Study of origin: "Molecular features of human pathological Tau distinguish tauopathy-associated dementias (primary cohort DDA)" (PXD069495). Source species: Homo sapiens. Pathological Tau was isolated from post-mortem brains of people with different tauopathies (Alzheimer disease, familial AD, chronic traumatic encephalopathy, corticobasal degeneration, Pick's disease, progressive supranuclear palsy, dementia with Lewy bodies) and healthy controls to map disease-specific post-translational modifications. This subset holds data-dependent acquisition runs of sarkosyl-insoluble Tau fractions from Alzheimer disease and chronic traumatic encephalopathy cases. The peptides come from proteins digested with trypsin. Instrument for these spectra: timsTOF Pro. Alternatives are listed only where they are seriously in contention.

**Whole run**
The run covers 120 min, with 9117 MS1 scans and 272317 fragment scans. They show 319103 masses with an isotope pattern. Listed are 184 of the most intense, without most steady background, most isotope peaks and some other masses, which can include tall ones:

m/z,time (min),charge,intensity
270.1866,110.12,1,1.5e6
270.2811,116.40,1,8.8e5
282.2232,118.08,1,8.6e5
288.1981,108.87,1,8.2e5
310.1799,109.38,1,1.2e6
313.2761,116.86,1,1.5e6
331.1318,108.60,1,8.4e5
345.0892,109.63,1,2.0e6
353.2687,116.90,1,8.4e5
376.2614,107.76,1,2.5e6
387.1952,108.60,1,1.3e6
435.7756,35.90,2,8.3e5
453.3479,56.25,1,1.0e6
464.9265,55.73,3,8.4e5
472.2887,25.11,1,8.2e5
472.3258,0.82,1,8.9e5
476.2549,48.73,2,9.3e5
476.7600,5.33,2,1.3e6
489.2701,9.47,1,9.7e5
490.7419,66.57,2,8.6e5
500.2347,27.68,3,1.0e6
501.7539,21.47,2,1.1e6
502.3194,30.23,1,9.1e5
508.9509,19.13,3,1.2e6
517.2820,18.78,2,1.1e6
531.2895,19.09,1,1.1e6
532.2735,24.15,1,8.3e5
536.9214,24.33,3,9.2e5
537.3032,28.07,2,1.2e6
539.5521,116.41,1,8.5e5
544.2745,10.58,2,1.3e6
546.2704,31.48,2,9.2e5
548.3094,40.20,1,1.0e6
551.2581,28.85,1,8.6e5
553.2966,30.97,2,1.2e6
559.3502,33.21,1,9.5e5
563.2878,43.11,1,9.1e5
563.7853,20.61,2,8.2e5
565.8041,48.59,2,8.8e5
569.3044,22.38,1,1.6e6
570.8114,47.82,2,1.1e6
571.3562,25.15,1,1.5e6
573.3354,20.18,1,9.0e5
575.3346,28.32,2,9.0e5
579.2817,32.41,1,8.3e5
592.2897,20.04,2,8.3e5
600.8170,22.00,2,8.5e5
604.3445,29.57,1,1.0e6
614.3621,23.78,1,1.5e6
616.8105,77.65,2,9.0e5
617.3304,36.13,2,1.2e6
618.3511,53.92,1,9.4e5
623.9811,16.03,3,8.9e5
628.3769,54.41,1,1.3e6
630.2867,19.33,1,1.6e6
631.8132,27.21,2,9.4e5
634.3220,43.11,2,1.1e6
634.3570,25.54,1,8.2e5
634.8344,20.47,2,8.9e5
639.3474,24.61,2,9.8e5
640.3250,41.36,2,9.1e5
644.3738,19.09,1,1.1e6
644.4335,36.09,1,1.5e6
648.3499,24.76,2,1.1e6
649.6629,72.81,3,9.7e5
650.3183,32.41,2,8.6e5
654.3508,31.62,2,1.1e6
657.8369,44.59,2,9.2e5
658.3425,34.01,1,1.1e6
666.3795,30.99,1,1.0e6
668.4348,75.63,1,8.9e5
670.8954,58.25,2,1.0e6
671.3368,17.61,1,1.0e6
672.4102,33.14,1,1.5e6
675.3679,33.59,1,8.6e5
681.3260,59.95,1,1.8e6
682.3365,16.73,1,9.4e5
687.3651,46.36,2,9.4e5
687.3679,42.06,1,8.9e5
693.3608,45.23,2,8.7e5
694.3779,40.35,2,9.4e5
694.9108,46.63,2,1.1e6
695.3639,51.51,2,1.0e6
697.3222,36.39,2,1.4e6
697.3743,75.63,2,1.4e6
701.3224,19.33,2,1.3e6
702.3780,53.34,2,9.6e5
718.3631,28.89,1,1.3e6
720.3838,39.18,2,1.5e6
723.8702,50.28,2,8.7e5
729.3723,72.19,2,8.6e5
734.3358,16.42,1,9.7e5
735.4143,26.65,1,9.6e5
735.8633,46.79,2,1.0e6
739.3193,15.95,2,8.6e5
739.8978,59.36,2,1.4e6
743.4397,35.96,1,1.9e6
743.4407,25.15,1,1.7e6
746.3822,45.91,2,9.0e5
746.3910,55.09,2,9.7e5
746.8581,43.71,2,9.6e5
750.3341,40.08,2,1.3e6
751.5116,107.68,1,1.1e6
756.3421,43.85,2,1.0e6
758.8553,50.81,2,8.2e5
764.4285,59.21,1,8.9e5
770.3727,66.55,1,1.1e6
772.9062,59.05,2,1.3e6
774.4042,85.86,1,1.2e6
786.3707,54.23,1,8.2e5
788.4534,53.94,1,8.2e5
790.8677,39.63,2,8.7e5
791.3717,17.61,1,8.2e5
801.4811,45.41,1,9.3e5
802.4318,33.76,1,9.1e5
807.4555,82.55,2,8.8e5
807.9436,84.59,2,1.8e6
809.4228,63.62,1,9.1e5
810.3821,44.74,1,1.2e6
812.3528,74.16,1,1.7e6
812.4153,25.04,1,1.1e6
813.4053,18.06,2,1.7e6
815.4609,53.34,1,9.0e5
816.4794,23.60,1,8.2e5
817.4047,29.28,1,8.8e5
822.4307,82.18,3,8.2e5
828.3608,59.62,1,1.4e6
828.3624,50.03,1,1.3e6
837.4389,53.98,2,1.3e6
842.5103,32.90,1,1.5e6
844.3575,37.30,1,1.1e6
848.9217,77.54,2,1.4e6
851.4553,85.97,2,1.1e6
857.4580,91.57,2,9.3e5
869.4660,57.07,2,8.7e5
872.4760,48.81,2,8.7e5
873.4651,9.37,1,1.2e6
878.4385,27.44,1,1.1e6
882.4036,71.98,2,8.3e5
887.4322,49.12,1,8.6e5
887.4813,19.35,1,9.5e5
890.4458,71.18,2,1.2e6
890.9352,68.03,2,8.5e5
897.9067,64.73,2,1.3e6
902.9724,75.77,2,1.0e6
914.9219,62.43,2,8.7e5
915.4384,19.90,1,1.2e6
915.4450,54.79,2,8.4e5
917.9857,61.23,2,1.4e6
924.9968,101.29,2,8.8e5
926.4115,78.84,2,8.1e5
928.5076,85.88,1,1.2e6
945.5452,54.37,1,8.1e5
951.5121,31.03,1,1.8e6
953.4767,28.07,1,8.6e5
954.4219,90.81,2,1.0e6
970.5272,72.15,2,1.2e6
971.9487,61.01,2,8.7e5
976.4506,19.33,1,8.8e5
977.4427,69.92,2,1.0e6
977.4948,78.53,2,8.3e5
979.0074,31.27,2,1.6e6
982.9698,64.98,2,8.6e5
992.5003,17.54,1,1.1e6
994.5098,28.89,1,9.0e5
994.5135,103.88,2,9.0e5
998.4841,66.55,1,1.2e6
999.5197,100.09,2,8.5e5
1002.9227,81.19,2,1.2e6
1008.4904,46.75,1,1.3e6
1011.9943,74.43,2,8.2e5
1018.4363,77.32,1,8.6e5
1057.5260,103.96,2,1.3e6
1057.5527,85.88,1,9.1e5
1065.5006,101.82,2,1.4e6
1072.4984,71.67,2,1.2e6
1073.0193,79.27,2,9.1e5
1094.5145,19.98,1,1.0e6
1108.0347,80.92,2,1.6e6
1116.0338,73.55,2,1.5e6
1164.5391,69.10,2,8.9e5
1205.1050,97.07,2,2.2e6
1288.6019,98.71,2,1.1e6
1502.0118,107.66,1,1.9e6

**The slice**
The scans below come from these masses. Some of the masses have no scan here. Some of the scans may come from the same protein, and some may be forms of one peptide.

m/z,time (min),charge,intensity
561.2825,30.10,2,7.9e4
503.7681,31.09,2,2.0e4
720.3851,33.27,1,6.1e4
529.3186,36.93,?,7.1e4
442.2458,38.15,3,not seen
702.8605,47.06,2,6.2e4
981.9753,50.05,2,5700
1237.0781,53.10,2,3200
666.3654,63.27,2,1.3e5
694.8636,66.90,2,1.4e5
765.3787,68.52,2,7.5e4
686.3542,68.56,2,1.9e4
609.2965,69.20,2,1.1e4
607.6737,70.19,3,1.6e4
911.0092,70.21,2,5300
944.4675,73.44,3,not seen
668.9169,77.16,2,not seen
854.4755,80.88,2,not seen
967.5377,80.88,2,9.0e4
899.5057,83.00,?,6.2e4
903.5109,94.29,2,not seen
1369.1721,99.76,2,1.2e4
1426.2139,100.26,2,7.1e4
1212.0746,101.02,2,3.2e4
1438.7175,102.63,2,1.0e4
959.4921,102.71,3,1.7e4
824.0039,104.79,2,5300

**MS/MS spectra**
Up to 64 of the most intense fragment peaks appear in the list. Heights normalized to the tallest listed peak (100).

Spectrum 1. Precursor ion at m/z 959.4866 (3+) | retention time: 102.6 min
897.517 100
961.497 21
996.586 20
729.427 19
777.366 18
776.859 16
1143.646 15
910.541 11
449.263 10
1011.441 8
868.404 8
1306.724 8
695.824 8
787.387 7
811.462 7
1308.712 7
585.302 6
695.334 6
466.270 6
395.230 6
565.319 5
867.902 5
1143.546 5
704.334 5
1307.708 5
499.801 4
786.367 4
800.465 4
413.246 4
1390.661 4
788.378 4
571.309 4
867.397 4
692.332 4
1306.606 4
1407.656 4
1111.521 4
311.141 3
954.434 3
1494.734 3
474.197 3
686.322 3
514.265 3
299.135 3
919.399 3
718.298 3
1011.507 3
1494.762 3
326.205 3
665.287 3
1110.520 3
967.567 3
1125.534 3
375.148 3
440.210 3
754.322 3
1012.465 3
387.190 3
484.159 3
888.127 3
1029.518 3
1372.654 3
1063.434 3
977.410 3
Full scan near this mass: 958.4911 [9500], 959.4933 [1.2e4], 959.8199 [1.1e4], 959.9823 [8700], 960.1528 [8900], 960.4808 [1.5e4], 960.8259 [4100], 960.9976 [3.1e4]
Proposed sequence: [+26.0157]-IVSSASTDLQDYTYYFVPAPWLSVK 0.85; else none of these 0.15
Protein: AP-2 complex subunit alpha-1 (AP2A1, O95782)
Peak assignments:
int YF 311.141
b3+ 326.205
int ASTD 375.148
b4-H2O+ 395.230
b4+ 413.246
y8++ 449.263
b5-H2O+ 466.270
b6+ 571.309
y6+ 729.427
b8+ 787.387
y7+ 800.465
y8+ 897.517
y9+ 996.586
b10-NH3+ 1011.507
b11-H2O+ 1125.534
b11+ 1143.546
y10+ 1143.646
b12+ 1306.606
y11+ 1306.724
b13-NH3+ 1390.661
b13+ 1407.656

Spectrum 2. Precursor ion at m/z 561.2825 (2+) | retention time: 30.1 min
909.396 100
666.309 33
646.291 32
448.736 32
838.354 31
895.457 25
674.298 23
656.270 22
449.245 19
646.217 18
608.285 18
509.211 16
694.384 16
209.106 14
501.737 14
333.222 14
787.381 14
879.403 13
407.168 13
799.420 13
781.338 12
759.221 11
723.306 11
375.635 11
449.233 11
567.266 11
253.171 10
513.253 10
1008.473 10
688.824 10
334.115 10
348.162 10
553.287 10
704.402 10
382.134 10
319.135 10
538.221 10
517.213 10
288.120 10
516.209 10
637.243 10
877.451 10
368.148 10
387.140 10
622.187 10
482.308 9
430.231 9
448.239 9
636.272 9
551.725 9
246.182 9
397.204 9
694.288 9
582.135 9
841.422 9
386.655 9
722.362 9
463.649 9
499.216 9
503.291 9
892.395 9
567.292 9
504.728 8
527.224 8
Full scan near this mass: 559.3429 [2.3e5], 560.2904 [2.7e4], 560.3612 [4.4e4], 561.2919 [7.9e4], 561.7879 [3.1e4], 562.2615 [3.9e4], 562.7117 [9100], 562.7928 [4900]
Proposed sequence: LVAGDSMDSVK 0.99
Protein: AP-2 complex subunit alpha-1 (AP2A1, O95782)
Peak assignments:
y2+ 246.182
y4-H2O+ 430.231
y4+ 448.239
y10++ 504.728
y6+ 666.309
y7+ 781.338
y8+ 838.354
y9+ 909.396
y10+ 1008.473

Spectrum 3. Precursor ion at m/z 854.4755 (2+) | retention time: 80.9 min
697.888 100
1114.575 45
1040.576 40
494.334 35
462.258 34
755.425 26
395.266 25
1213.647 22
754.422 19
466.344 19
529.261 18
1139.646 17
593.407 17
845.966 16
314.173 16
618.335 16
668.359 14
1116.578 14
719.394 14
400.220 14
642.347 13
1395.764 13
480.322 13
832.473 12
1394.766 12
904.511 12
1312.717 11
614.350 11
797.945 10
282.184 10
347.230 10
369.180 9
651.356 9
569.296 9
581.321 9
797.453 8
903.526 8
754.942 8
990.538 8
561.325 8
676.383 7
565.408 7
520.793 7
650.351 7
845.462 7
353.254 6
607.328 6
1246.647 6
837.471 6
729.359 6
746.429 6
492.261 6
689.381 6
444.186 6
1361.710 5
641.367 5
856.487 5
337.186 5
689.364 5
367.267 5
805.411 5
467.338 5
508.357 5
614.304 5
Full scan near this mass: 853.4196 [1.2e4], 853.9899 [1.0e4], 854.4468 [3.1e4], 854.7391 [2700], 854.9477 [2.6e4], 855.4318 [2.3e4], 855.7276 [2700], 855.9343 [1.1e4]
Proposed sequence: AELPASVHALTGVDLSK 0.99
Protein: Flotillin-2 (FLOT2, Q14254)
Peak assignments:
int LPA 282.184
b3+ 314.173
y3+ 347.230
y4+ 462.258
int PASVH 492.261
y10++ 520.793
y5+ 561.325
b6+ 569.296
b7-H2O+ 650.351
b7+ 668.359
y14-NH3++ 689.364
y14++ 697.888
y7+ 719.394
y15++ 754.422
b8+ 805.411
y8+ 832.473
parent-H2O++ 845.462
parent-NH3++ 845.966
y9+ 903.526
y10+ 1040.576
y11+ 1139.646
b14+ 1361.710
y14+ 1394.766
y14+ 13C 1395.764

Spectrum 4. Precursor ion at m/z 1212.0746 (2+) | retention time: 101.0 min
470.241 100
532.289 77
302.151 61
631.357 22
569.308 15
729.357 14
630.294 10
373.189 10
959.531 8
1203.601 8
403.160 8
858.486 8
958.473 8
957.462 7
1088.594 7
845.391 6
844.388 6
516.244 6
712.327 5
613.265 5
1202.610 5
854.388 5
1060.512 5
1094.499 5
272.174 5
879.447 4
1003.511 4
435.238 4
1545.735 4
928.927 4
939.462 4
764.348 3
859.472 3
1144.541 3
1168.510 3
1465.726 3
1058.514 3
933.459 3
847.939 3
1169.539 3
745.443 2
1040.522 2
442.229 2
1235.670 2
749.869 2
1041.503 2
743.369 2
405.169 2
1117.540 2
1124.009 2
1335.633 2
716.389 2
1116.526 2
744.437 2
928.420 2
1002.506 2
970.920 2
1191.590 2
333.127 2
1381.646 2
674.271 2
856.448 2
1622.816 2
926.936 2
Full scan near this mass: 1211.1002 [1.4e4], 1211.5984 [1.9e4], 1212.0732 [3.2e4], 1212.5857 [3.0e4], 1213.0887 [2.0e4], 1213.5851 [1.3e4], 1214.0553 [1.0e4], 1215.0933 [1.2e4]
Proposed sequence: IVSSASTDLQDYTYYFVPAPW 0.90
Protein: AP-2 complex subunit alpha-1 (AP2A1, O95782)
Peak assignments:
y2+ 302.151
y3+ 373.189
y4+ 470.241
y5+ 569.308
y6+ 716.389
b8-H2O+ 743.369
b9-H2O+ 856.448
y7+ 879.447
b10+ 1002.506
b11+ 1117.540
b13+ 1381.646

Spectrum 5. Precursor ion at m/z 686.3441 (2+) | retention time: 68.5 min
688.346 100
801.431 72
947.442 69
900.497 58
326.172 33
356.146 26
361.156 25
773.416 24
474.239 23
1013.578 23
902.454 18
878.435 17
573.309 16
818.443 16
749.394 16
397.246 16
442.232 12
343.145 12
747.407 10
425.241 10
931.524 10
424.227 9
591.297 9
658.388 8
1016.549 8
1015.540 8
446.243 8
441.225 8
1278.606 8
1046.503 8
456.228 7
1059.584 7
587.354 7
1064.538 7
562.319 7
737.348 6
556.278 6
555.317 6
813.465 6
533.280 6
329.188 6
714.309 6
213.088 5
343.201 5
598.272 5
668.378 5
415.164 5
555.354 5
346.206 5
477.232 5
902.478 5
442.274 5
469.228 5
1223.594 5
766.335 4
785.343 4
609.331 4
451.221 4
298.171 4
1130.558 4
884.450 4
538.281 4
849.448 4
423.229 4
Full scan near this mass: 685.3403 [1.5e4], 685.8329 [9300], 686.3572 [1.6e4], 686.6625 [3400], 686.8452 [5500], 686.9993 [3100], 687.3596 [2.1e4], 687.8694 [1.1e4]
Proposed sequence: PDLVPMGEWTAR 0.60; else none of these 0.40
Protein: AP-2 complex subunit alpha-1 (AP2A1, O95782), if the peptide is right
Peak assignments:
b2+ 213.088
b3+ 326.172
a4+ 397.246
b4+ 425.241
y4+ 533.280
y8+ 947.442
y9+ 1046.503

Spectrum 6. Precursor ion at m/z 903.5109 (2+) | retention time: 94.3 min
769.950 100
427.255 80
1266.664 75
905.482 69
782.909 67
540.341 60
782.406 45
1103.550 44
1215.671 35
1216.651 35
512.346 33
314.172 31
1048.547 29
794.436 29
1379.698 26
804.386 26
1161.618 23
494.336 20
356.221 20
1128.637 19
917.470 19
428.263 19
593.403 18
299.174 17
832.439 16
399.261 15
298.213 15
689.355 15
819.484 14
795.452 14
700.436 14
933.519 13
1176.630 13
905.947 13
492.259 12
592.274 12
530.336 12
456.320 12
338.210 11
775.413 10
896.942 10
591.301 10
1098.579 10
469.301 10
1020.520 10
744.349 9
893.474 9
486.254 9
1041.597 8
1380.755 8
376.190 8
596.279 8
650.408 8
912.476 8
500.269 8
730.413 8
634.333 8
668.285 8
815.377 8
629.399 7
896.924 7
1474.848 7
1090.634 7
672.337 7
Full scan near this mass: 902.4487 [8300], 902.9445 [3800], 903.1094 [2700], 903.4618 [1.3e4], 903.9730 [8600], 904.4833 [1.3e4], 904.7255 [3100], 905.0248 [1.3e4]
Proposed sequence: LLAELPASVHALTGVDLS 0.99
Protein: Flotillin-2 (FLOT2, Q14254)
Peak assignments:
b3+ 298.213
int LAE 314.172
a4+ 399.261
b4+ 427.255
int PASVH 492.259
a5+ 512.346
b5+ 540.341
y6+ 591.301
y8+ 775.413
b16++ 794.436
b8+ 795.452
y9+ 912.476
y11+ 1098.579
y13+ 1266.664

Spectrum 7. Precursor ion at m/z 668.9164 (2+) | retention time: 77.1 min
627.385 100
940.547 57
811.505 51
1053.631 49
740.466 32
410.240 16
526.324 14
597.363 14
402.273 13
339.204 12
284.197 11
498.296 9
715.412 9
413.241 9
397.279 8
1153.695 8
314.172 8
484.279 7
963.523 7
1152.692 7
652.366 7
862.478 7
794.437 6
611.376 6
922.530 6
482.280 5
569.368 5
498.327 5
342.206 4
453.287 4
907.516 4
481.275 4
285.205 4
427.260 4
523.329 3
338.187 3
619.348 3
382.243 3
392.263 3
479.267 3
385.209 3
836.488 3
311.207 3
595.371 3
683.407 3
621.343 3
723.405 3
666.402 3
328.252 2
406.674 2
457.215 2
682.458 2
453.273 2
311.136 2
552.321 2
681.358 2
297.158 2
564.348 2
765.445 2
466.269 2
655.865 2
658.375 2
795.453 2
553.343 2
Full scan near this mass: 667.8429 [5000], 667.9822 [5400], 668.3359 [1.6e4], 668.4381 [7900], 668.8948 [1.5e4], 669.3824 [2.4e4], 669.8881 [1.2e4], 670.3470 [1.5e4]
Proposed sequence: ALVLEALPQIAAK 0.99
Protein: Flotillin-2 (FLOT2, Q14254)
Peak assignments:
b3+ 284.197
int LEA 314.172
int LPQ 339.204
b4+ 397.279
y4+ 402.273
int ALPQ 410.240
int VLEA 413.241
int PQIAA 481.275
a5+ 498.327
b5+ 526.324
a6+ 569.368
b6+ 597.363
y6+ 627.385
y7+ 740.466
y8+ 811.505
y9-H2O+ 922.530
y9+ 940.547
y10+ 1053.631
y11+ 1152.692
y11+ 13C 1153.695

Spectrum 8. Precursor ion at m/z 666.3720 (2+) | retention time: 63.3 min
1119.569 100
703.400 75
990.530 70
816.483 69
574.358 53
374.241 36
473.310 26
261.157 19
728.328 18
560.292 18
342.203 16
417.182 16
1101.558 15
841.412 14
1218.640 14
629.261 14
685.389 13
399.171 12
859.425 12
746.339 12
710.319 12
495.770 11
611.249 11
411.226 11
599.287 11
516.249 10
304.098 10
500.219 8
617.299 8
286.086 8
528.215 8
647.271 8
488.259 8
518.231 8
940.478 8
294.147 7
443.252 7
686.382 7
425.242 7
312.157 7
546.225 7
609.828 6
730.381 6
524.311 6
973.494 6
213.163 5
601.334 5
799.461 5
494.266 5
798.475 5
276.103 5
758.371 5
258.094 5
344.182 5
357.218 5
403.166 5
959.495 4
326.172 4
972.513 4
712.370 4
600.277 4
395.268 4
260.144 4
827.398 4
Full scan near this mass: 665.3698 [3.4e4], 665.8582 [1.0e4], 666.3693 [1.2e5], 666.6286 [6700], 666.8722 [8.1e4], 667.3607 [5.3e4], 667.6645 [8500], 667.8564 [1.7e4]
Proposed sequence: LVEC[+71.0371]LETVLNK 0.99
Protein: AP-2 complex subunit alpha-1 (AP2A1, O95782)
Peak assignments:
b2+ 213.163
y2+ 261.157
int EC[+71.0371]-CO 276.103
int EC[+71.0371]-H2O 286.086
int EC[+71.0371] 304.098
int LET-H2O 326.172
b3+ 342.203
int LET 344.182
y3-NH3+ 357.218
y3+ 374.241
int EC[+71.0371]L-H2O 399.171
int VEC[+71.0371] 403.166
int EC[+71.0371]L 417.182
int LETV 443.252
y4+ 473.310
a4+ 488.259
y8++ 495.770
b4+ 516.249
int C[+71.0371]LET 518.231
int EC[+71.0371]LE 546.225
y9++ 560.292
y5+ 574.358
y10++ 609.828
y6-H2O+ 685.389
y6-NH3+ 686.382
y6+ 703.400
a6+ 730.381
b6+ 758.371
y7-H2O+ 798.475
y7-NH3+ 799.461
y7+ 816.483
b7-H2O+ 841.412
b7+ 859.425
b8-H2O+ 940.478
y8-H2O+ 972.513
y8-NH3+ 973.494
y8+ 990.530
y9-H2O+ 1101.558
y9+ 1119.569
y10+ 1218.640

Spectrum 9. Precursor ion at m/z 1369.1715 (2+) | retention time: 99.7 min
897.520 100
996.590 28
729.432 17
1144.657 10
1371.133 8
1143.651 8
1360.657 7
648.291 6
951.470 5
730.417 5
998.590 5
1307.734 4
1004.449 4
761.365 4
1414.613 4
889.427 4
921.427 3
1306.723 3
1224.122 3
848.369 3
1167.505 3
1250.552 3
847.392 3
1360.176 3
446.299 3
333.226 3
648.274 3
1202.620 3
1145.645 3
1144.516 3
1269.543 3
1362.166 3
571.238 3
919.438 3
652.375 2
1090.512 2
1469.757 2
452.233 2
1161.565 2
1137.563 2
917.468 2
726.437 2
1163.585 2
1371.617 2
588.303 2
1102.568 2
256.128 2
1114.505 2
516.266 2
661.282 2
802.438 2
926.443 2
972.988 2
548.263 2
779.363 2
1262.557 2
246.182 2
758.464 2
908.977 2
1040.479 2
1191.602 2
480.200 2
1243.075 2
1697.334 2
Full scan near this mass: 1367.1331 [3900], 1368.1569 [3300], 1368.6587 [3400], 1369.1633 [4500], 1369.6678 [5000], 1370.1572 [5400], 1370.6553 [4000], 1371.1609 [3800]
Against scan 1, this peptide measures about 139.11 Da lighter. Recurring here: that scan's y6+, y8+, y9+, y10+ and y11+. Shifted by that mass: that scan's b8+ to 648.291 (b7+ here), b11+ to 1004.449 (b10+ here), b12+ to 1167.505 (b11+ here).
Proposed sequence: VSSASTDLQDYTYYFVPAPWLSVK 0.99
Protein: AP-2 complex subunit alpha-1 (AP2A1, O95782)
Peak assignments:
y2+ 246.182
b3-H2O+ 256.128
y4+ 446.299
int PAPW 452.233
b7+ 648.291
y6+ 729.432
b8+ 761.365
b9+ 889.427
y8+ 897.520
y9+ 996.590
b10+ 1004.449
y10+ 1143.651
y10+ 13C 1144.657
b11+ 1167.505
b12-H2O+ 1250.552
y11+ 1306.723
y11+ 13C 1307.734
parent-H2O++ 1360.176
parent-NH3++ 1360.657
b13-NH3+ 1414.613
y12+ 1469.757

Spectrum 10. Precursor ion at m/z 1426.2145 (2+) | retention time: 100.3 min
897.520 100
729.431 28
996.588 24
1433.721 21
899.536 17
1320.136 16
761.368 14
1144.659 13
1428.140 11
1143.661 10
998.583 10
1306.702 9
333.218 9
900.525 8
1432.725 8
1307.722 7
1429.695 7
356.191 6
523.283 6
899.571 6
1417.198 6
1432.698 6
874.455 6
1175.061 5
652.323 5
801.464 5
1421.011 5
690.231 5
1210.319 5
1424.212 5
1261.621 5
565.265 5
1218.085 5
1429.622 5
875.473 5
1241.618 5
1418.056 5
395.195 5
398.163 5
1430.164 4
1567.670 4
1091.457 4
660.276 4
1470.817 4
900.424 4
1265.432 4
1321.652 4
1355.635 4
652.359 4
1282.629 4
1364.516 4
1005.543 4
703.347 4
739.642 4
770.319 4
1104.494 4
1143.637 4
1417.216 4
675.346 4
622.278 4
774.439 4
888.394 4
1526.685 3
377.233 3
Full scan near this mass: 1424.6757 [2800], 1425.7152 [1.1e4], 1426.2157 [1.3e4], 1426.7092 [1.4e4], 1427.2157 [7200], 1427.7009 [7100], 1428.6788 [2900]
Proposed sequence: IVSSASTDLQDYTYYFVPAPWLSVK selected as M+1 0.50; else IVSSASTDLQ[+0.9840]DYTYYFVPAPWLSVK 0.35; else none of these 0.15
Either deamidation, or the instrument picked a heavier isotope.
Protein: AP-2 complex subunit alpha-1 (AP2A1, O95782)
Peak assignments under the best match:
y3+ 333.218
y6+ 729.431
b8+ 761.368
b9+ 874.455
y8+ 897.520
y9+ 996.588
y10+ 1143.661
y10+ 13C 1144.659
parent-NH3++ 1417.198

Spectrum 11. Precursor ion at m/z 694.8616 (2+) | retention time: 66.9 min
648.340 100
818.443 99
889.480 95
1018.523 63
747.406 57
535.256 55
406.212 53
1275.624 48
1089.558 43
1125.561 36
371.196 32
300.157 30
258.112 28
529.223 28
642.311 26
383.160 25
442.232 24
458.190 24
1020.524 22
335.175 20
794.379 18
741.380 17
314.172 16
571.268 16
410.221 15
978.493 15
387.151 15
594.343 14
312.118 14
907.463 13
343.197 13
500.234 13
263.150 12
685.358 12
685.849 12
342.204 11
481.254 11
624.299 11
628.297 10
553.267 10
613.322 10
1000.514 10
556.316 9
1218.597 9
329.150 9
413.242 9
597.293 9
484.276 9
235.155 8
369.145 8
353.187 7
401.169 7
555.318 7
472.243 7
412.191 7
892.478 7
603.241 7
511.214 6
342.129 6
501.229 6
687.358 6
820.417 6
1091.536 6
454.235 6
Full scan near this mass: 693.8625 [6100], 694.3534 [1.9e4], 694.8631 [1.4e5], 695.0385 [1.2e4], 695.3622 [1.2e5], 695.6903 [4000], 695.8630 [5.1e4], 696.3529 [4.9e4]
Proposed sequence: IGEAEAAVIEAMGK 0.99
Protein: Flotillin-2 (FLOT2, Q14254)
Peak assignments:
b3+ 300.157
int IEA 314.172
y3+ 335.175
int VIE 342.204
a4+ 343.197
b4-H2O+ 353.187
b4+ 371.196
int GEAE 387.151
int EAEA 401.169
y4+ 406.212
int AVIE 413.242
a5+ 472.243
b5+ 500.234
y5+ 535.256
b6-H2O+ 553.267
b6+ 571.268
b7-H2O+ 624.299
b7+ 642.311
y6+ 648.340
parent-H2O++ 685.849
b8+ 741.380
y7+ 747.406
y8+ 818.443
y9+ 889.480
y10-H2O+ 1000.514
y10+ 1018.523
y11+ 1089.558
y12+ 1218.597
y13+ 1275.624

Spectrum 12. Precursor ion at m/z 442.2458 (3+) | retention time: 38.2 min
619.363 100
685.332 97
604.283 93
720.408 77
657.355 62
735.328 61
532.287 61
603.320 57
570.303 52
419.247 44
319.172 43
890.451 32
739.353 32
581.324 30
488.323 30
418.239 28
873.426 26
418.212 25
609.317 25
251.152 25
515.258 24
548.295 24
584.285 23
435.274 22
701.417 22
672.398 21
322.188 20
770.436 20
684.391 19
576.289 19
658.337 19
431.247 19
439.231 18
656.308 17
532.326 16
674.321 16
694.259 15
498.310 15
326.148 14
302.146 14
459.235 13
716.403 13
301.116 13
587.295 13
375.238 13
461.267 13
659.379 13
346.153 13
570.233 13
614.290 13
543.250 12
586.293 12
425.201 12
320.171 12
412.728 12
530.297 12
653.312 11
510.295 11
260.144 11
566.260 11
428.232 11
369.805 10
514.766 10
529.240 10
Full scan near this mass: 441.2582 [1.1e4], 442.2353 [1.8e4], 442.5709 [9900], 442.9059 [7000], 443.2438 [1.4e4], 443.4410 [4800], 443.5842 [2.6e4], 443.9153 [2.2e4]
Proposed sequence: LALHC[+71.0371]IANVGSR 0.99
Protein: AP-2 complex subunit alpha-1 (AP2A1, O95782)
Peak assignments:
y3-NH3+ 302.146
y3+ 319.172
int ALH 322.188
y4+ 418.239
b4+ 435.274
y5-NH3+ 515.258
y5+ 532.287
a5+ 581.324
y6-NH3+ 586.293
y6+ 603.320
b5+ 609.317
y7+ 716.403
y8-NH3+ 873.426
y8+ 890.451

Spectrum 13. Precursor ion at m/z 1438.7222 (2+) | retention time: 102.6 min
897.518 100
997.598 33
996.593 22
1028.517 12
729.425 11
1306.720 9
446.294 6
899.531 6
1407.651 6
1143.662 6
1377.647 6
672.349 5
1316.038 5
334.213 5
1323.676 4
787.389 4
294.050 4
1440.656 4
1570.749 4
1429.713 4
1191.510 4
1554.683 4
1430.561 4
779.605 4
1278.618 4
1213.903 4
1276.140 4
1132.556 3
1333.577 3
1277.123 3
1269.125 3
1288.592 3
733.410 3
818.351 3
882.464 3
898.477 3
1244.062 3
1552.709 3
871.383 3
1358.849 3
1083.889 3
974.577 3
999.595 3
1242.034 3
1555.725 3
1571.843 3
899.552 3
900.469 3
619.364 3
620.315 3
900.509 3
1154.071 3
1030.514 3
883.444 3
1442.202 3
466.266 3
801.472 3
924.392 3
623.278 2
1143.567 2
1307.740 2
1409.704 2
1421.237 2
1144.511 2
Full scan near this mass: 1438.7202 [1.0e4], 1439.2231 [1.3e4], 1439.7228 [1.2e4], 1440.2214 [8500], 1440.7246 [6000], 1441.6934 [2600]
The same neutral mass as scan 1, in a different charge state and at about the same time. Recurring here: scan 1's b8+, b11+, b13+, y6+, y8+, y9+, y10+ and y11+.
Proposed sequence: [+26.0157]-IVSSASTDLQDYTYYFVPAPWLSVK 0.85; else none of these 0.15
Protein: AP-2 complex subunit alpha-1 (AP2A1, O95782)
Peak assignments:
y4+ 446.294
b5-H2O+ 466.266
b7+ 672.349
y6+ 729.425
b8+ 787.389
b9-H2O+ 882.464
y8+ 897.518
b9+ 900.469
y9+ 996.593
b10+ 1028.517
b11+ 1143.567
y10+ 1143.662
y22++ 1276.140
b12-H2O+ 1288.592
y11+ 1306.720
b13+ 1407.651
parent-H2O++ 1429.713
b14-H2O+ 1552.709
b14+ 1570.749

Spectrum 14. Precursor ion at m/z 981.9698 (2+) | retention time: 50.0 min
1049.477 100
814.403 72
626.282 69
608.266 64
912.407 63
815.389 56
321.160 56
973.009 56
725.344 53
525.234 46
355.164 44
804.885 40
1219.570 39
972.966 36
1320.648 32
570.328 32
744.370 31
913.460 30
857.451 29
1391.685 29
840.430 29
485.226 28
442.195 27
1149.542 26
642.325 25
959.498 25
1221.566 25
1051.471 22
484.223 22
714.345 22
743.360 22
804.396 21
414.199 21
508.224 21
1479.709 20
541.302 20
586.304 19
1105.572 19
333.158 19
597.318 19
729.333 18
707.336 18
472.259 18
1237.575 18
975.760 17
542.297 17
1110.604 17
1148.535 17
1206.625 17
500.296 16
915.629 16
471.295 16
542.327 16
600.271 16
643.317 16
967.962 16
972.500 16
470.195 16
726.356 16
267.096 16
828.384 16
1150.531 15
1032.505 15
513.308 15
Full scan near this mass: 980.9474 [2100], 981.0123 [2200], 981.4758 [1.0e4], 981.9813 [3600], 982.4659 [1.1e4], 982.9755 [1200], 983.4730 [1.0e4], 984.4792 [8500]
Proposed sequence: unidentified

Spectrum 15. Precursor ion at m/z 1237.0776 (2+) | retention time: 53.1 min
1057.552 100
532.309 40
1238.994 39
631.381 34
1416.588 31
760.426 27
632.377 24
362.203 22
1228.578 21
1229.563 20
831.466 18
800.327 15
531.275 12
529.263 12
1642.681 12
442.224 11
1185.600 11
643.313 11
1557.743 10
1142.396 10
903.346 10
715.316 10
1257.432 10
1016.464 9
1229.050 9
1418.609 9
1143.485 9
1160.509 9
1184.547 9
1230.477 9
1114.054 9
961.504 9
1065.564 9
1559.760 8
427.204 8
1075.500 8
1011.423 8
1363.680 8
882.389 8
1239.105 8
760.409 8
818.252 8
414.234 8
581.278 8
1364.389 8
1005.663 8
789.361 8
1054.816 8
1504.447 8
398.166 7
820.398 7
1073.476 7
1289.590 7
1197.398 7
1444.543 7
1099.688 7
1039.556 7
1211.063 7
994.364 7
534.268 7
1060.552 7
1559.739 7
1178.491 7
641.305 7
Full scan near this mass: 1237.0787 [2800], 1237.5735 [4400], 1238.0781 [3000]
Proposed sequence: LDVNSNC[+71.0371]VNEEQPEAEVGISQK 0.99
Protein: Ankyrin repeat and MYND domain-containing protein 2 (ANKMY2, Q8IV38)
Peak assignments:
y3+ 362.203
a4+ 414.234
b4+ 442.224
b5+ 529.263
y5+ 532.309
y6+ 631.381
b6+ 643.313
y7+ 760.426
b7-NH3+ 800.327
y15-NH3++ 820.398
y8+ 831.466
y18++ 1016.464
y10-H2O+ 1039.556
y10+ 1057.552
y19++ 1073.476
y11+ 1185.600
parent-NH3++ 1228.578
b12+ 1416.588
y14+ 1557.743
b14+ 1642.681

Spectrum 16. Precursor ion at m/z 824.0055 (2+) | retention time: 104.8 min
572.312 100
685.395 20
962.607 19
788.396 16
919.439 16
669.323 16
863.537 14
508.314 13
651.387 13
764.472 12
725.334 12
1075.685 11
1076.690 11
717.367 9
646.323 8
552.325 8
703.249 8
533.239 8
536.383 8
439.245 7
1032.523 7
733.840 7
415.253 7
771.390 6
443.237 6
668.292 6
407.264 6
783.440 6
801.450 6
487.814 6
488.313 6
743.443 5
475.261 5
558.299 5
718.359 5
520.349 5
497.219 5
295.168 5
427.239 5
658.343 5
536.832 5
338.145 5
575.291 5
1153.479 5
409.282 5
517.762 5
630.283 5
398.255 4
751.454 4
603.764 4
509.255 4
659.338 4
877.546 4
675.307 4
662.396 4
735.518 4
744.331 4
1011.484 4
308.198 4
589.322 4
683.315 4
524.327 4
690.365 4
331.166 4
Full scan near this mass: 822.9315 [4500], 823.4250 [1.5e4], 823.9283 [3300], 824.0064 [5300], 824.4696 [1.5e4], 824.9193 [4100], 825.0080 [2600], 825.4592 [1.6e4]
Proposed sequence: VVLPMPILVLPPIVM[+15.9949] 0.40; else VVLPMPILVLPP[+15.9949]IVM 0.30; else none of these 0.30
The peaks do not settle the modification site.
Protein: Sideroflexin-5 (SFXN5, Q8TD22), if the peptide is right
Peak assignments under the best match:
int LPP 308.198
int VLPP 407.264
b4+ 409.282
y4+ 475.261
y5-CH4SO+ 508.314
int PILVL 536.383
int PMPIL 552.325
y5+ 572.312
int PMPILV 651.387
y6+ 685.395
b8+ 863.537
b9+ 962.607
b10+ 1075.685
b10+ 13C 1076.690

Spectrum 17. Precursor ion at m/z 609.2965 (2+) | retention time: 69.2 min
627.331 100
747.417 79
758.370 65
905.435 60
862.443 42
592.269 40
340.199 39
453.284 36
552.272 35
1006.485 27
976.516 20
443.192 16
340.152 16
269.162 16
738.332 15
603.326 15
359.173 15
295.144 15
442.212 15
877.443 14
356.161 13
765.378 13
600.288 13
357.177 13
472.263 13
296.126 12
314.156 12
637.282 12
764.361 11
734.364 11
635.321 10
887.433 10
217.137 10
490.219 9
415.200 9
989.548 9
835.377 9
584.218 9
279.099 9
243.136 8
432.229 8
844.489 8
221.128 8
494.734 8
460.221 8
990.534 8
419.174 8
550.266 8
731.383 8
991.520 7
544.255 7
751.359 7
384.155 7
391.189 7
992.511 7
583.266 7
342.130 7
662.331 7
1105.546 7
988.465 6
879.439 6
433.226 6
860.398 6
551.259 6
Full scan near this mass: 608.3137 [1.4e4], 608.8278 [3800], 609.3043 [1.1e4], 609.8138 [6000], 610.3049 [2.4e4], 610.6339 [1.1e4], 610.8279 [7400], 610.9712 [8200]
Proposed sequence: NPTFMC[+71.0371]LALH 0.99
Protein: AP-2 complex subunit alpha-1 (AP2A1, O95782)
Peak assignments:
y2+ 269.162
b3-H2O+ 295.144
b3-NH3+ 296.126
y3+ 340.199
int C[+71.0371]LA 359.173
b4-H2O+ 442.212
b4-NH3+ 443.192
y4+ 453.284
b4+ 460.221
int C[+71.0371]LAL 472.263
int MC[+71.0371]LA 490.219
y9++ 552.272
parent-H2O++ 600.288
y5+ 627.331
y6+ 758.370
y7+ 905.435
y8+ 1006.485

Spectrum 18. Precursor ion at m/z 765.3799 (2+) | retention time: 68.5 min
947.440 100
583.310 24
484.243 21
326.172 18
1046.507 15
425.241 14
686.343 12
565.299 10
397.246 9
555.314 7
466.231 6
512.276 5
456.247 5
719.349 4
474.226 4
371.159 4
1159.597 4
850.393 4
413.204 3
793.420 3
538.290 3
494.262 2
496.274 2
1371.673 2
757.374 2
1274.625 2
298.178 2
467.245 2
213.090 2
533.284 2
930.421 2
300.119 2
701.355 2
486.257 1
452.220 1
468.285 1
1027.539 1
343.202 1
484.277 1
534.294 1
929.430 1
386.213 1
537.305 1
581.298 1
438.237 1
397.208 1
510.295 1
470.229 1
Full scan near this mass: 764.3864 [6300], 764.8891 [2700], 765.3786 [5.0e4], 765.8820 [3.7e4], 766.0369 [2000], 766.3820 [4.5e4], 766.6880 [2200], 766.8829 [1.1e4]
Proposed sequence: ASPDLVPMGEWTAR 0.99
Protein: AP-2 complex subunit alpha-1 (AP2A1, O95782)
Peak assignments:
int PD 213.090
int SPD 300.119
int PDL 326.172
b4+ 371.159
int SPDL 413.204
int PDLV 425.241
a5+ 456.247
b5-H2O+ 466.231
y8++ 474.226
b5+ 484.243
y4+ 533.284
a6+ 555.314
b6-H2O+ 565.299
b6+ 583.310
y12++ 686.343
y6+ 719.349
y7+ 850.393
y8-H2O+ 929.430
y8-NH3+ 930.421
y8+ 947.440
y9+ 1046.507
y10+ 1159.597
y11+ 1274.625
y12+ 1371.673

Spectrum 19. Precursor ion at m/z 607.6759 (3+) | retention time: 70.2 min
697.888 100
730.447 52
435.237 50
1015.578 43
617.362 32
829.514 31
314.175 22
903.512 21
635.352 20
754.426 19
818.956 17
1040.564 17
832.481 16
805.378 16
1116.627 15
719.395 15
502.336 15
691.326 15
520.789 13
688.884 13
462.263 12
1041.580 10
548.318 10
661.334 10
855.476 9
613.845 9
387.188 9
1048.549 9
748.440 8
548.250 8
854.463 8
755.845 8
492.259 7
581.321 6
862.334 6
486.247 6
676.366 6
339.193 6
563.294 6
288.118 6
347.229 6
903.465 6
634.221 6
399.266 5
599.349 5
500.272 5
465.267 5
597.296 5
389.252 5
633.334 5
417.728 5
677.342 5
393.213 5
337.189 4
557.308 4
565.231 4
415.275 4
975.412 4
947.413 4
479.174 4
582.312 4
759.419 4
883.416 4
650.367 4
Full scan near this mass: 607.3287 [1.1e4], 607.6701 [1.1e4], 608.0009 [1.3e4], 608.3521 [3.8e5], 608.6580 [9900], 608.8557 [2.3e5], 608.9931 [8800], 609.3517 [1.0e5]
Against scan 3, this peptide measures about 113.07 Da heavier. Shared peaks include scan 3's y4+, y7+, y8+, y9+, y10+, y10++, y14++ and y15++.
Proposed sequence: LAELPASVHALTGVDLSK 0.99
Protein: Flotillin-2 (FLOT2, Q14254)
Peak assignments:
b3+ 314.175
y3+ 347.229
y4+ 462.263
int PASVH 492.259
y10++ 520.789
int PASVHA 563.294
y12++ 613.845
y14-H2O++ 688.884
y14++ 697.888
y7+ 719.395
y15++ 754.426
y16++ 818.956
y8+ 832.481
y17++ 854.463
y9+ 903.512
y10+ 1040.564

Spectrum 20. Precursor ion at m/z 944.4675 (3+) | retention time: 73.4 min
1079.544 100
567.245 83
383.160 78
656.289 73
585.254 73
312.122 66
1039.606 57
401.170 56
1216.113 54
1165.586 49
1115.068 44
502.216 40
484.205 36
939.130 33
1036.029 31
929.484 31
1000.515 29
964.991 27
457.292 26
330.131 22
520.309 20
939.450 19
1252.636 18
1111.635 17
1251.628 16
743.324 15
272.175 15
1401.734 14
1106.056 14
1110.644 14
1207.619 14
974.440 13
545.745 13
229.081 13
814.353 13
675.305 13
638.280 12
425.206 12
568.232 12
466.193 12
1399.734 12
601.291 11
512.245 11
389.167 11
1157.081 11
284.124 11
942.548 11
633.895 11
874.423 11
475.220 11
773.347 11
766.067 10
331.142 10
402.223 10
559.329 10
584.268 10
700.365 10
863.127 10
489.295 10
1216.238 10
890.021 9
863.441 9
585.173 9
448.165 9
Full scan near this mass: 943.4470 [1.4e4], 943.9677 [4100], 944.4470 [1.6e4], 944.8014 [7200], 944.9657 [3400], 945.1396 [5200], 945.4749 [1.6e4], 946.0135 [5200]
Proposed sequence: [+42.0106]-ADTATTASAAAASAASASSDAPPFQLGKPR 0.99
Protein: Sideroflexin-5 (SFXN5, Q8TD22)
Peak assignments:
b2+ 229.081
y2+ 272.175
int DAP 284.124
b3-H2O+ 312.122
b3+ 330.131
b4-H2O+ 383.160
int DTAT 389.167
b4+ 401.170
y4+ 457.292
b5-H2O+ 484.205
b5+ 502.216
y9++ 520.309
b6-H2O+ 585.254
b7-H2O+ 656.289
y13++ 700.365
b8-H2O+ 743.324
b9-H2O+ 814.353
y19++ 929.484
y8+ 942.548
y20++ 964.991
b11+ 974.440
y21++ 1000.515
y22++ 1036.029
y9+ 1039.606
y23++ 1079.544
y24-H2O++ 1106.056
y10+ 1110.644
y24++ 1115.068
y25-NH3++ 1157.081
y25++ 1165.586
y26-NH3++ 1207.619
y26++ 1216.113
y27++ 1251.628
y13+ 1399.734

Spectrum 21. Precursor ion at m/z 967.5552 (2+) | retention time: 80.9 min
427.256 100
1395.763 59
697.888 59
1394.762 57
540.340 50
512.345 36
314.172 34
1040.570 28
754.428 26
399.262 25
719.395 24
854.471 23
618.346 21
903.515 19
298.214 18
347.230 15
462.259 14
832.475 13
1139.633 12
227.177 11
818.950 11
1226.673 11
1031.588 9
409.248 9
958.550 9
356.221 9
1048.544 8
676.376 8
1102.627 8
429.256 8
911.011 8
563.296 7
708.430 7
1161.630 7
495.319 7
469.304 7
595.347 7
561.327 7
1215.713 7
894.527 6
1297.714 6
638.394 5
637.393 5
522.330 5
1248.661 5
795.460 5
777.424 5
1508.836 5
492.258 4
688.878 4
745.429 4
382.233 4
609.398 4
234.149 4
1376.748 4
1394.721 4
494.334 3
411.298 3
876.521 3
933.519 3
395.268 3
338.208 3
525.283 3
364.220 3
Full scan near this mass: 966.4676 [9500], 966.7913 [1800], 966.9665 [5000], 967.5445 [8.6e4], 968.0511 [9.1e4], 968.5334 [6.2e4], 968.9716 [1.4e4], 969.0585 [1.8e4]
Against scan 19, this peptide measures about 113.09 Da heavier. The peaks in common include scan 19's y7+, y8+, y9+, y10+, y14++, y15++, y16++ and y17++. Shifted by that mass: that scan's b3+ to 427.256 (b4+ here).
Proposed sequence: LLAELPASVHALTGVDLSK 0.99
Protein: Flotillin-2 (FLOT2, Q14254)
Peak assignments:
b2+ 227.177
y2+ 234.149
b3+ 298.214
int LAE 314.172
y3+ 347.230
a4+ 399.262
b4-H2O+ 409.248
b4+ 427.256
y4+ 462.259
int PASVH 492.258
a5+ 512.345
b5-H2O+ 522.330
b5+ 540.340
y5+ 561.327
int PASVHA 563.296
a6+ 609.398
y6+ 618.346
b6+ 637.393
y14-H2O++ 688.878
y14++ 697.888
b7+ 708.430
y7+ 719.395
y15-H2O++ 745.429
y15++ 754.428
b8+ 795.460
y16++ 818.950
y8+ 832.475
y17++ 854.471
b9-H2O+ 876.521
b9+ 894.527
y9+ 903.515
y18++ 911.011
parent-H2O++ 958.550
b10+ 1031.588
y10+ 1040.570
b11+ 1102.627
y11+ 1139.633
b12+ 1215.713
y12+ 1226.673
y13+ 1297.714
y14-H2O+ 1376.748
y14+ 1394.762
y14+ 13C 1395.763

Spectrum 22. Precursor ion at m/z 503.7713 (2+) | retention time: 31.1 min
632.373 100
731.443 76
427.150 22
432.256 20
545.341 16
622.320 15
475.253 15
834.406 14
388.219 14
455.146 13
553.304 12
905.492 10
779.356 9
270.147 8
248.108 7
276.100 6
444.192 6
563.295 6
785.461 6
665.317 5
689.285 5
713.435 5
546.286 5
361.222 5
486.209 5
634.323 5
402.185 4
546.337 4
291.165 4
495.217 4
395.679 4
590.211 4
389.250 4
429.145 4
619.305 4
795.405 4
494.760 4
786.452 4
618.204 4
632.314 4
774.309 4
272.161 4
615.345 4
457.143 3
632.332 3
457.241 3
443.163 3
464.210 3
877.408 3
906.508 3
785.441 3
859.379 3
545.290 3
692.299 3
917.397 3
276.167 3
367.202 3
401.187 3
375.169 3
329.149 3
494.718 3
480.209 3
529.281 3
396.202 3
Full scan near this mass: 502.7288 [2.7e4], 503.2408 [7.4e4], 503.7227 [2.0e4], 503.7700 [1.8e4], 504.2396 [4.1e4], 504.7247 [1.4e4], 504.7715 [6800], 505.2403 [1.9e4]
Proposed sequence: TC[+71.0371]VSLAVSR 0.99
Protein: AP-2 complex subunit alpha-1 (AP2A1, O95782)
Peak assignments:
a2+ 248.108
int SLA 272.161
b2+ 276.100
y3+ 361.222
b3+ 375.169
y4+ 432.256
b4-H2O+ 444.192
parent-H2O++ 494.760
y5+ 545.341
y6-NH3+ 615.345
y6+ 632.373
y7-H2O+ 713.435
y7+ 731.443
y8+ 905.492

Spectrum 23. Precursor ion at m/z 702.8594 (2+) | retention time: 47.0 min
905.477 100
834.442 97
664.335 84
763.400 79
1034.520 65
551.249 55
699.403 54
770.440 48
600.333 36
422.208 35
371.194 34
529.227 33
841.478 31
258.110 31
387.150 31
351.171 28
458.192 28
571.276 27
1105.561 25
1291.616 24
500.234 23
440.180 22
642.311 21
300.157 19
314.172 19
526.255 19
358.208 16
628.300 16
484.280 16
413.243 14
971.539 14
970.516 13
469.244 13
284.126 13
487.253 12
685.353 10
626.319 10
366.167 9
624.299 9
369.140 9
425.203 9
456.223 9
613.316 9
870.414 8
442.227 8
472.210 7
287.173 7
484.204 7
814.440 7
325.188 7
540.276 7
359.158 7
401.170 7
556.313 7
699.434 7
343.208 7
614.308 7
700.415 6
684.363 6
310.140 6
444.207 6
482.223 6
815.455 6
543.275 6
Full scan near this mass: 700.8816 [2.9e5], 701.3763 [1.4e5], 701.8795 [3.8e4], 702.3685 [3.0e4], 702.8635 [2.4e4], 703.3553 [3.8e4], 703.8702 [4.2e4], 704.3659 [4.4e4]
Compared with scan 11, this peptide measures about 16.00 Da heavier. The peaks in common include scan 11's b3+, b4+, b5+, b6+ and b7+. Moved by the same mass: scan 11's y3+ to 351.171, y4+ to 422.208, y5+ to 551.249, y6+ to 664.335, y7+ to 763.400.
Proposed sequence: IGEAEAAVIEAM[+15.9949]GK 0.99
Protein: Flotillin-2 (FLOT2, Q14254)
Peak assignments:
int GEA 258.110
y3-CH4SO+ 287.173
b3+ 300.157
int IEA 314.172
y3+ 351.171
y4-CH4SO+ 358.208
b4+ 371.194
int GEAE 387.150
int EAEA 401.170
int AVIE 413.243
y4+ 422.208
b5-H2O+ 482.223
y5-CH4SO+ 487.253
b5+ 500.234
a6+ 543.275
y5+ 551.249
b6+ 571.276
y6-CH4SO+ 600.333
b7-H2O+ 624.299
b7+ 642.311
y6+ 664.335
y7-CH4SO+ 699.403
y7+ 763.400
y8-CH4SO+ 770.440
y8+ 834.442
y9-CH4SO+ 841.478
y9+ 905.477
y10+ 1034.520
y11+ 1105.561
y13+ 1291.616

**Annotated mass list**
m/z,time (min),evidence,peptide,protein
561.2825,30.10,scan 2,LVAGDSMDSVK,AP2A1
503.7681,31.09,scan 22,TC[+71.0371]VSLAVSR,AP2A1
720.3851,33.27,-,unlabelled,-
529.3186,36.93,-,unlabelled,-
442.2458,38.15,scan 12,LALHC[+71.0371]IANVGSR,AP2A1
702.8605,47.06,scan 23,IGEAEAAVIEAM[+15.9949]GK,FLOT2
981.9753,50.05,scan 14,unlabelled,-
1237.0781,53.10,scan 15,LDVNSNC[+71.0371]VNEEQPEAEVGISQK,ANKMY2
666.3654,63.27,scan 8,LVEC[+71.0371]LETVLNK,AP2A1
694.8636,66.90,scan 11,IGEAEAAVIEAMGK,FLOT2
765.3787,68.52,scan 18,ASPDLVPMGEWTAR,AP2A1
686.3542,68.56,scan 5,PDLVPMGEWTAR (uncertain),"AP2A1, if the peptide is right"
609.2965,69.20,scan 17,NPTFMC[+71.0371]LALH,AP2A1
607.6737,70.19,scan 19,LAELPASVHALTGVDLSK,FLOT2
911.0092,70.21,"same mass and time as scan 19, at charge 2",LAELPASVHALTGVDLSK,FLOT2
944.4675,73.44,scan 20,[+42.0106]-ADTATTASAAAASAASASSDAPPFQLGKPR,SFXN5
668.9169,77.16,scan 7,ALVLEALPQIAAK,FLOT2
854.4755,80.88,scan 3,AELPASVHALTGVDLSK,FLOT2
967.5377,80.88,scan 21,LLAELPASVHALTGVDLSK,FLOT2
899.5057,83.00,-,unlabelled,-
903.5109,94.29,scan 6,LLAELPASVHALTGVDLS,FLOT2
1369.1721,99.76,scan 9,VSSASTDLQDYTYYFVPAPWLSVK,AP2A1
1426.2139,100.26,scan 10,IVSSASTDLQDYTYYFVPAPWLSVK selected as M+1 (uncertain),AP2A1
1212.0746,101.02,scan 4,IVSSASTDLQDYTYYFVPAPW,AP2A1
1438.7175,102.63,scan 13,[+26.0157]-IVSSASTDLQDYTYYFVPAPWLSVK,AP2A1
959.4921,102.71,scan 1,[+26.0157]-IVSSASTDLQDYTYYFVPAPWLSVK,AP2A1
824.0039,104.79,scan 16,VVLPMPILVLPPIVM[+15.9949] (only a guess),"SFXN5, if the peptide is right"

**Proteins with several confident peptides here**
- Scans 1, 2, 4, 8, 9, 10, 12, 13, 17, 18 and 22: 9 peptides of AP-2 complex subunit alpha-1 (AP2A1, O95782). These scans cover residues 124-141, 155-165, 178-191, 224-232, 236-260 and 280-290 of its 977 residues. Scan 5 may belong here too.
- Scans 3, 6, 7, 11, 19, 21 and 23: 6 peptides of Flotillin-2 (FLOT2, Q14254). These scans cover residues 322-335, 358-370 and 398-416 of its 428 residues.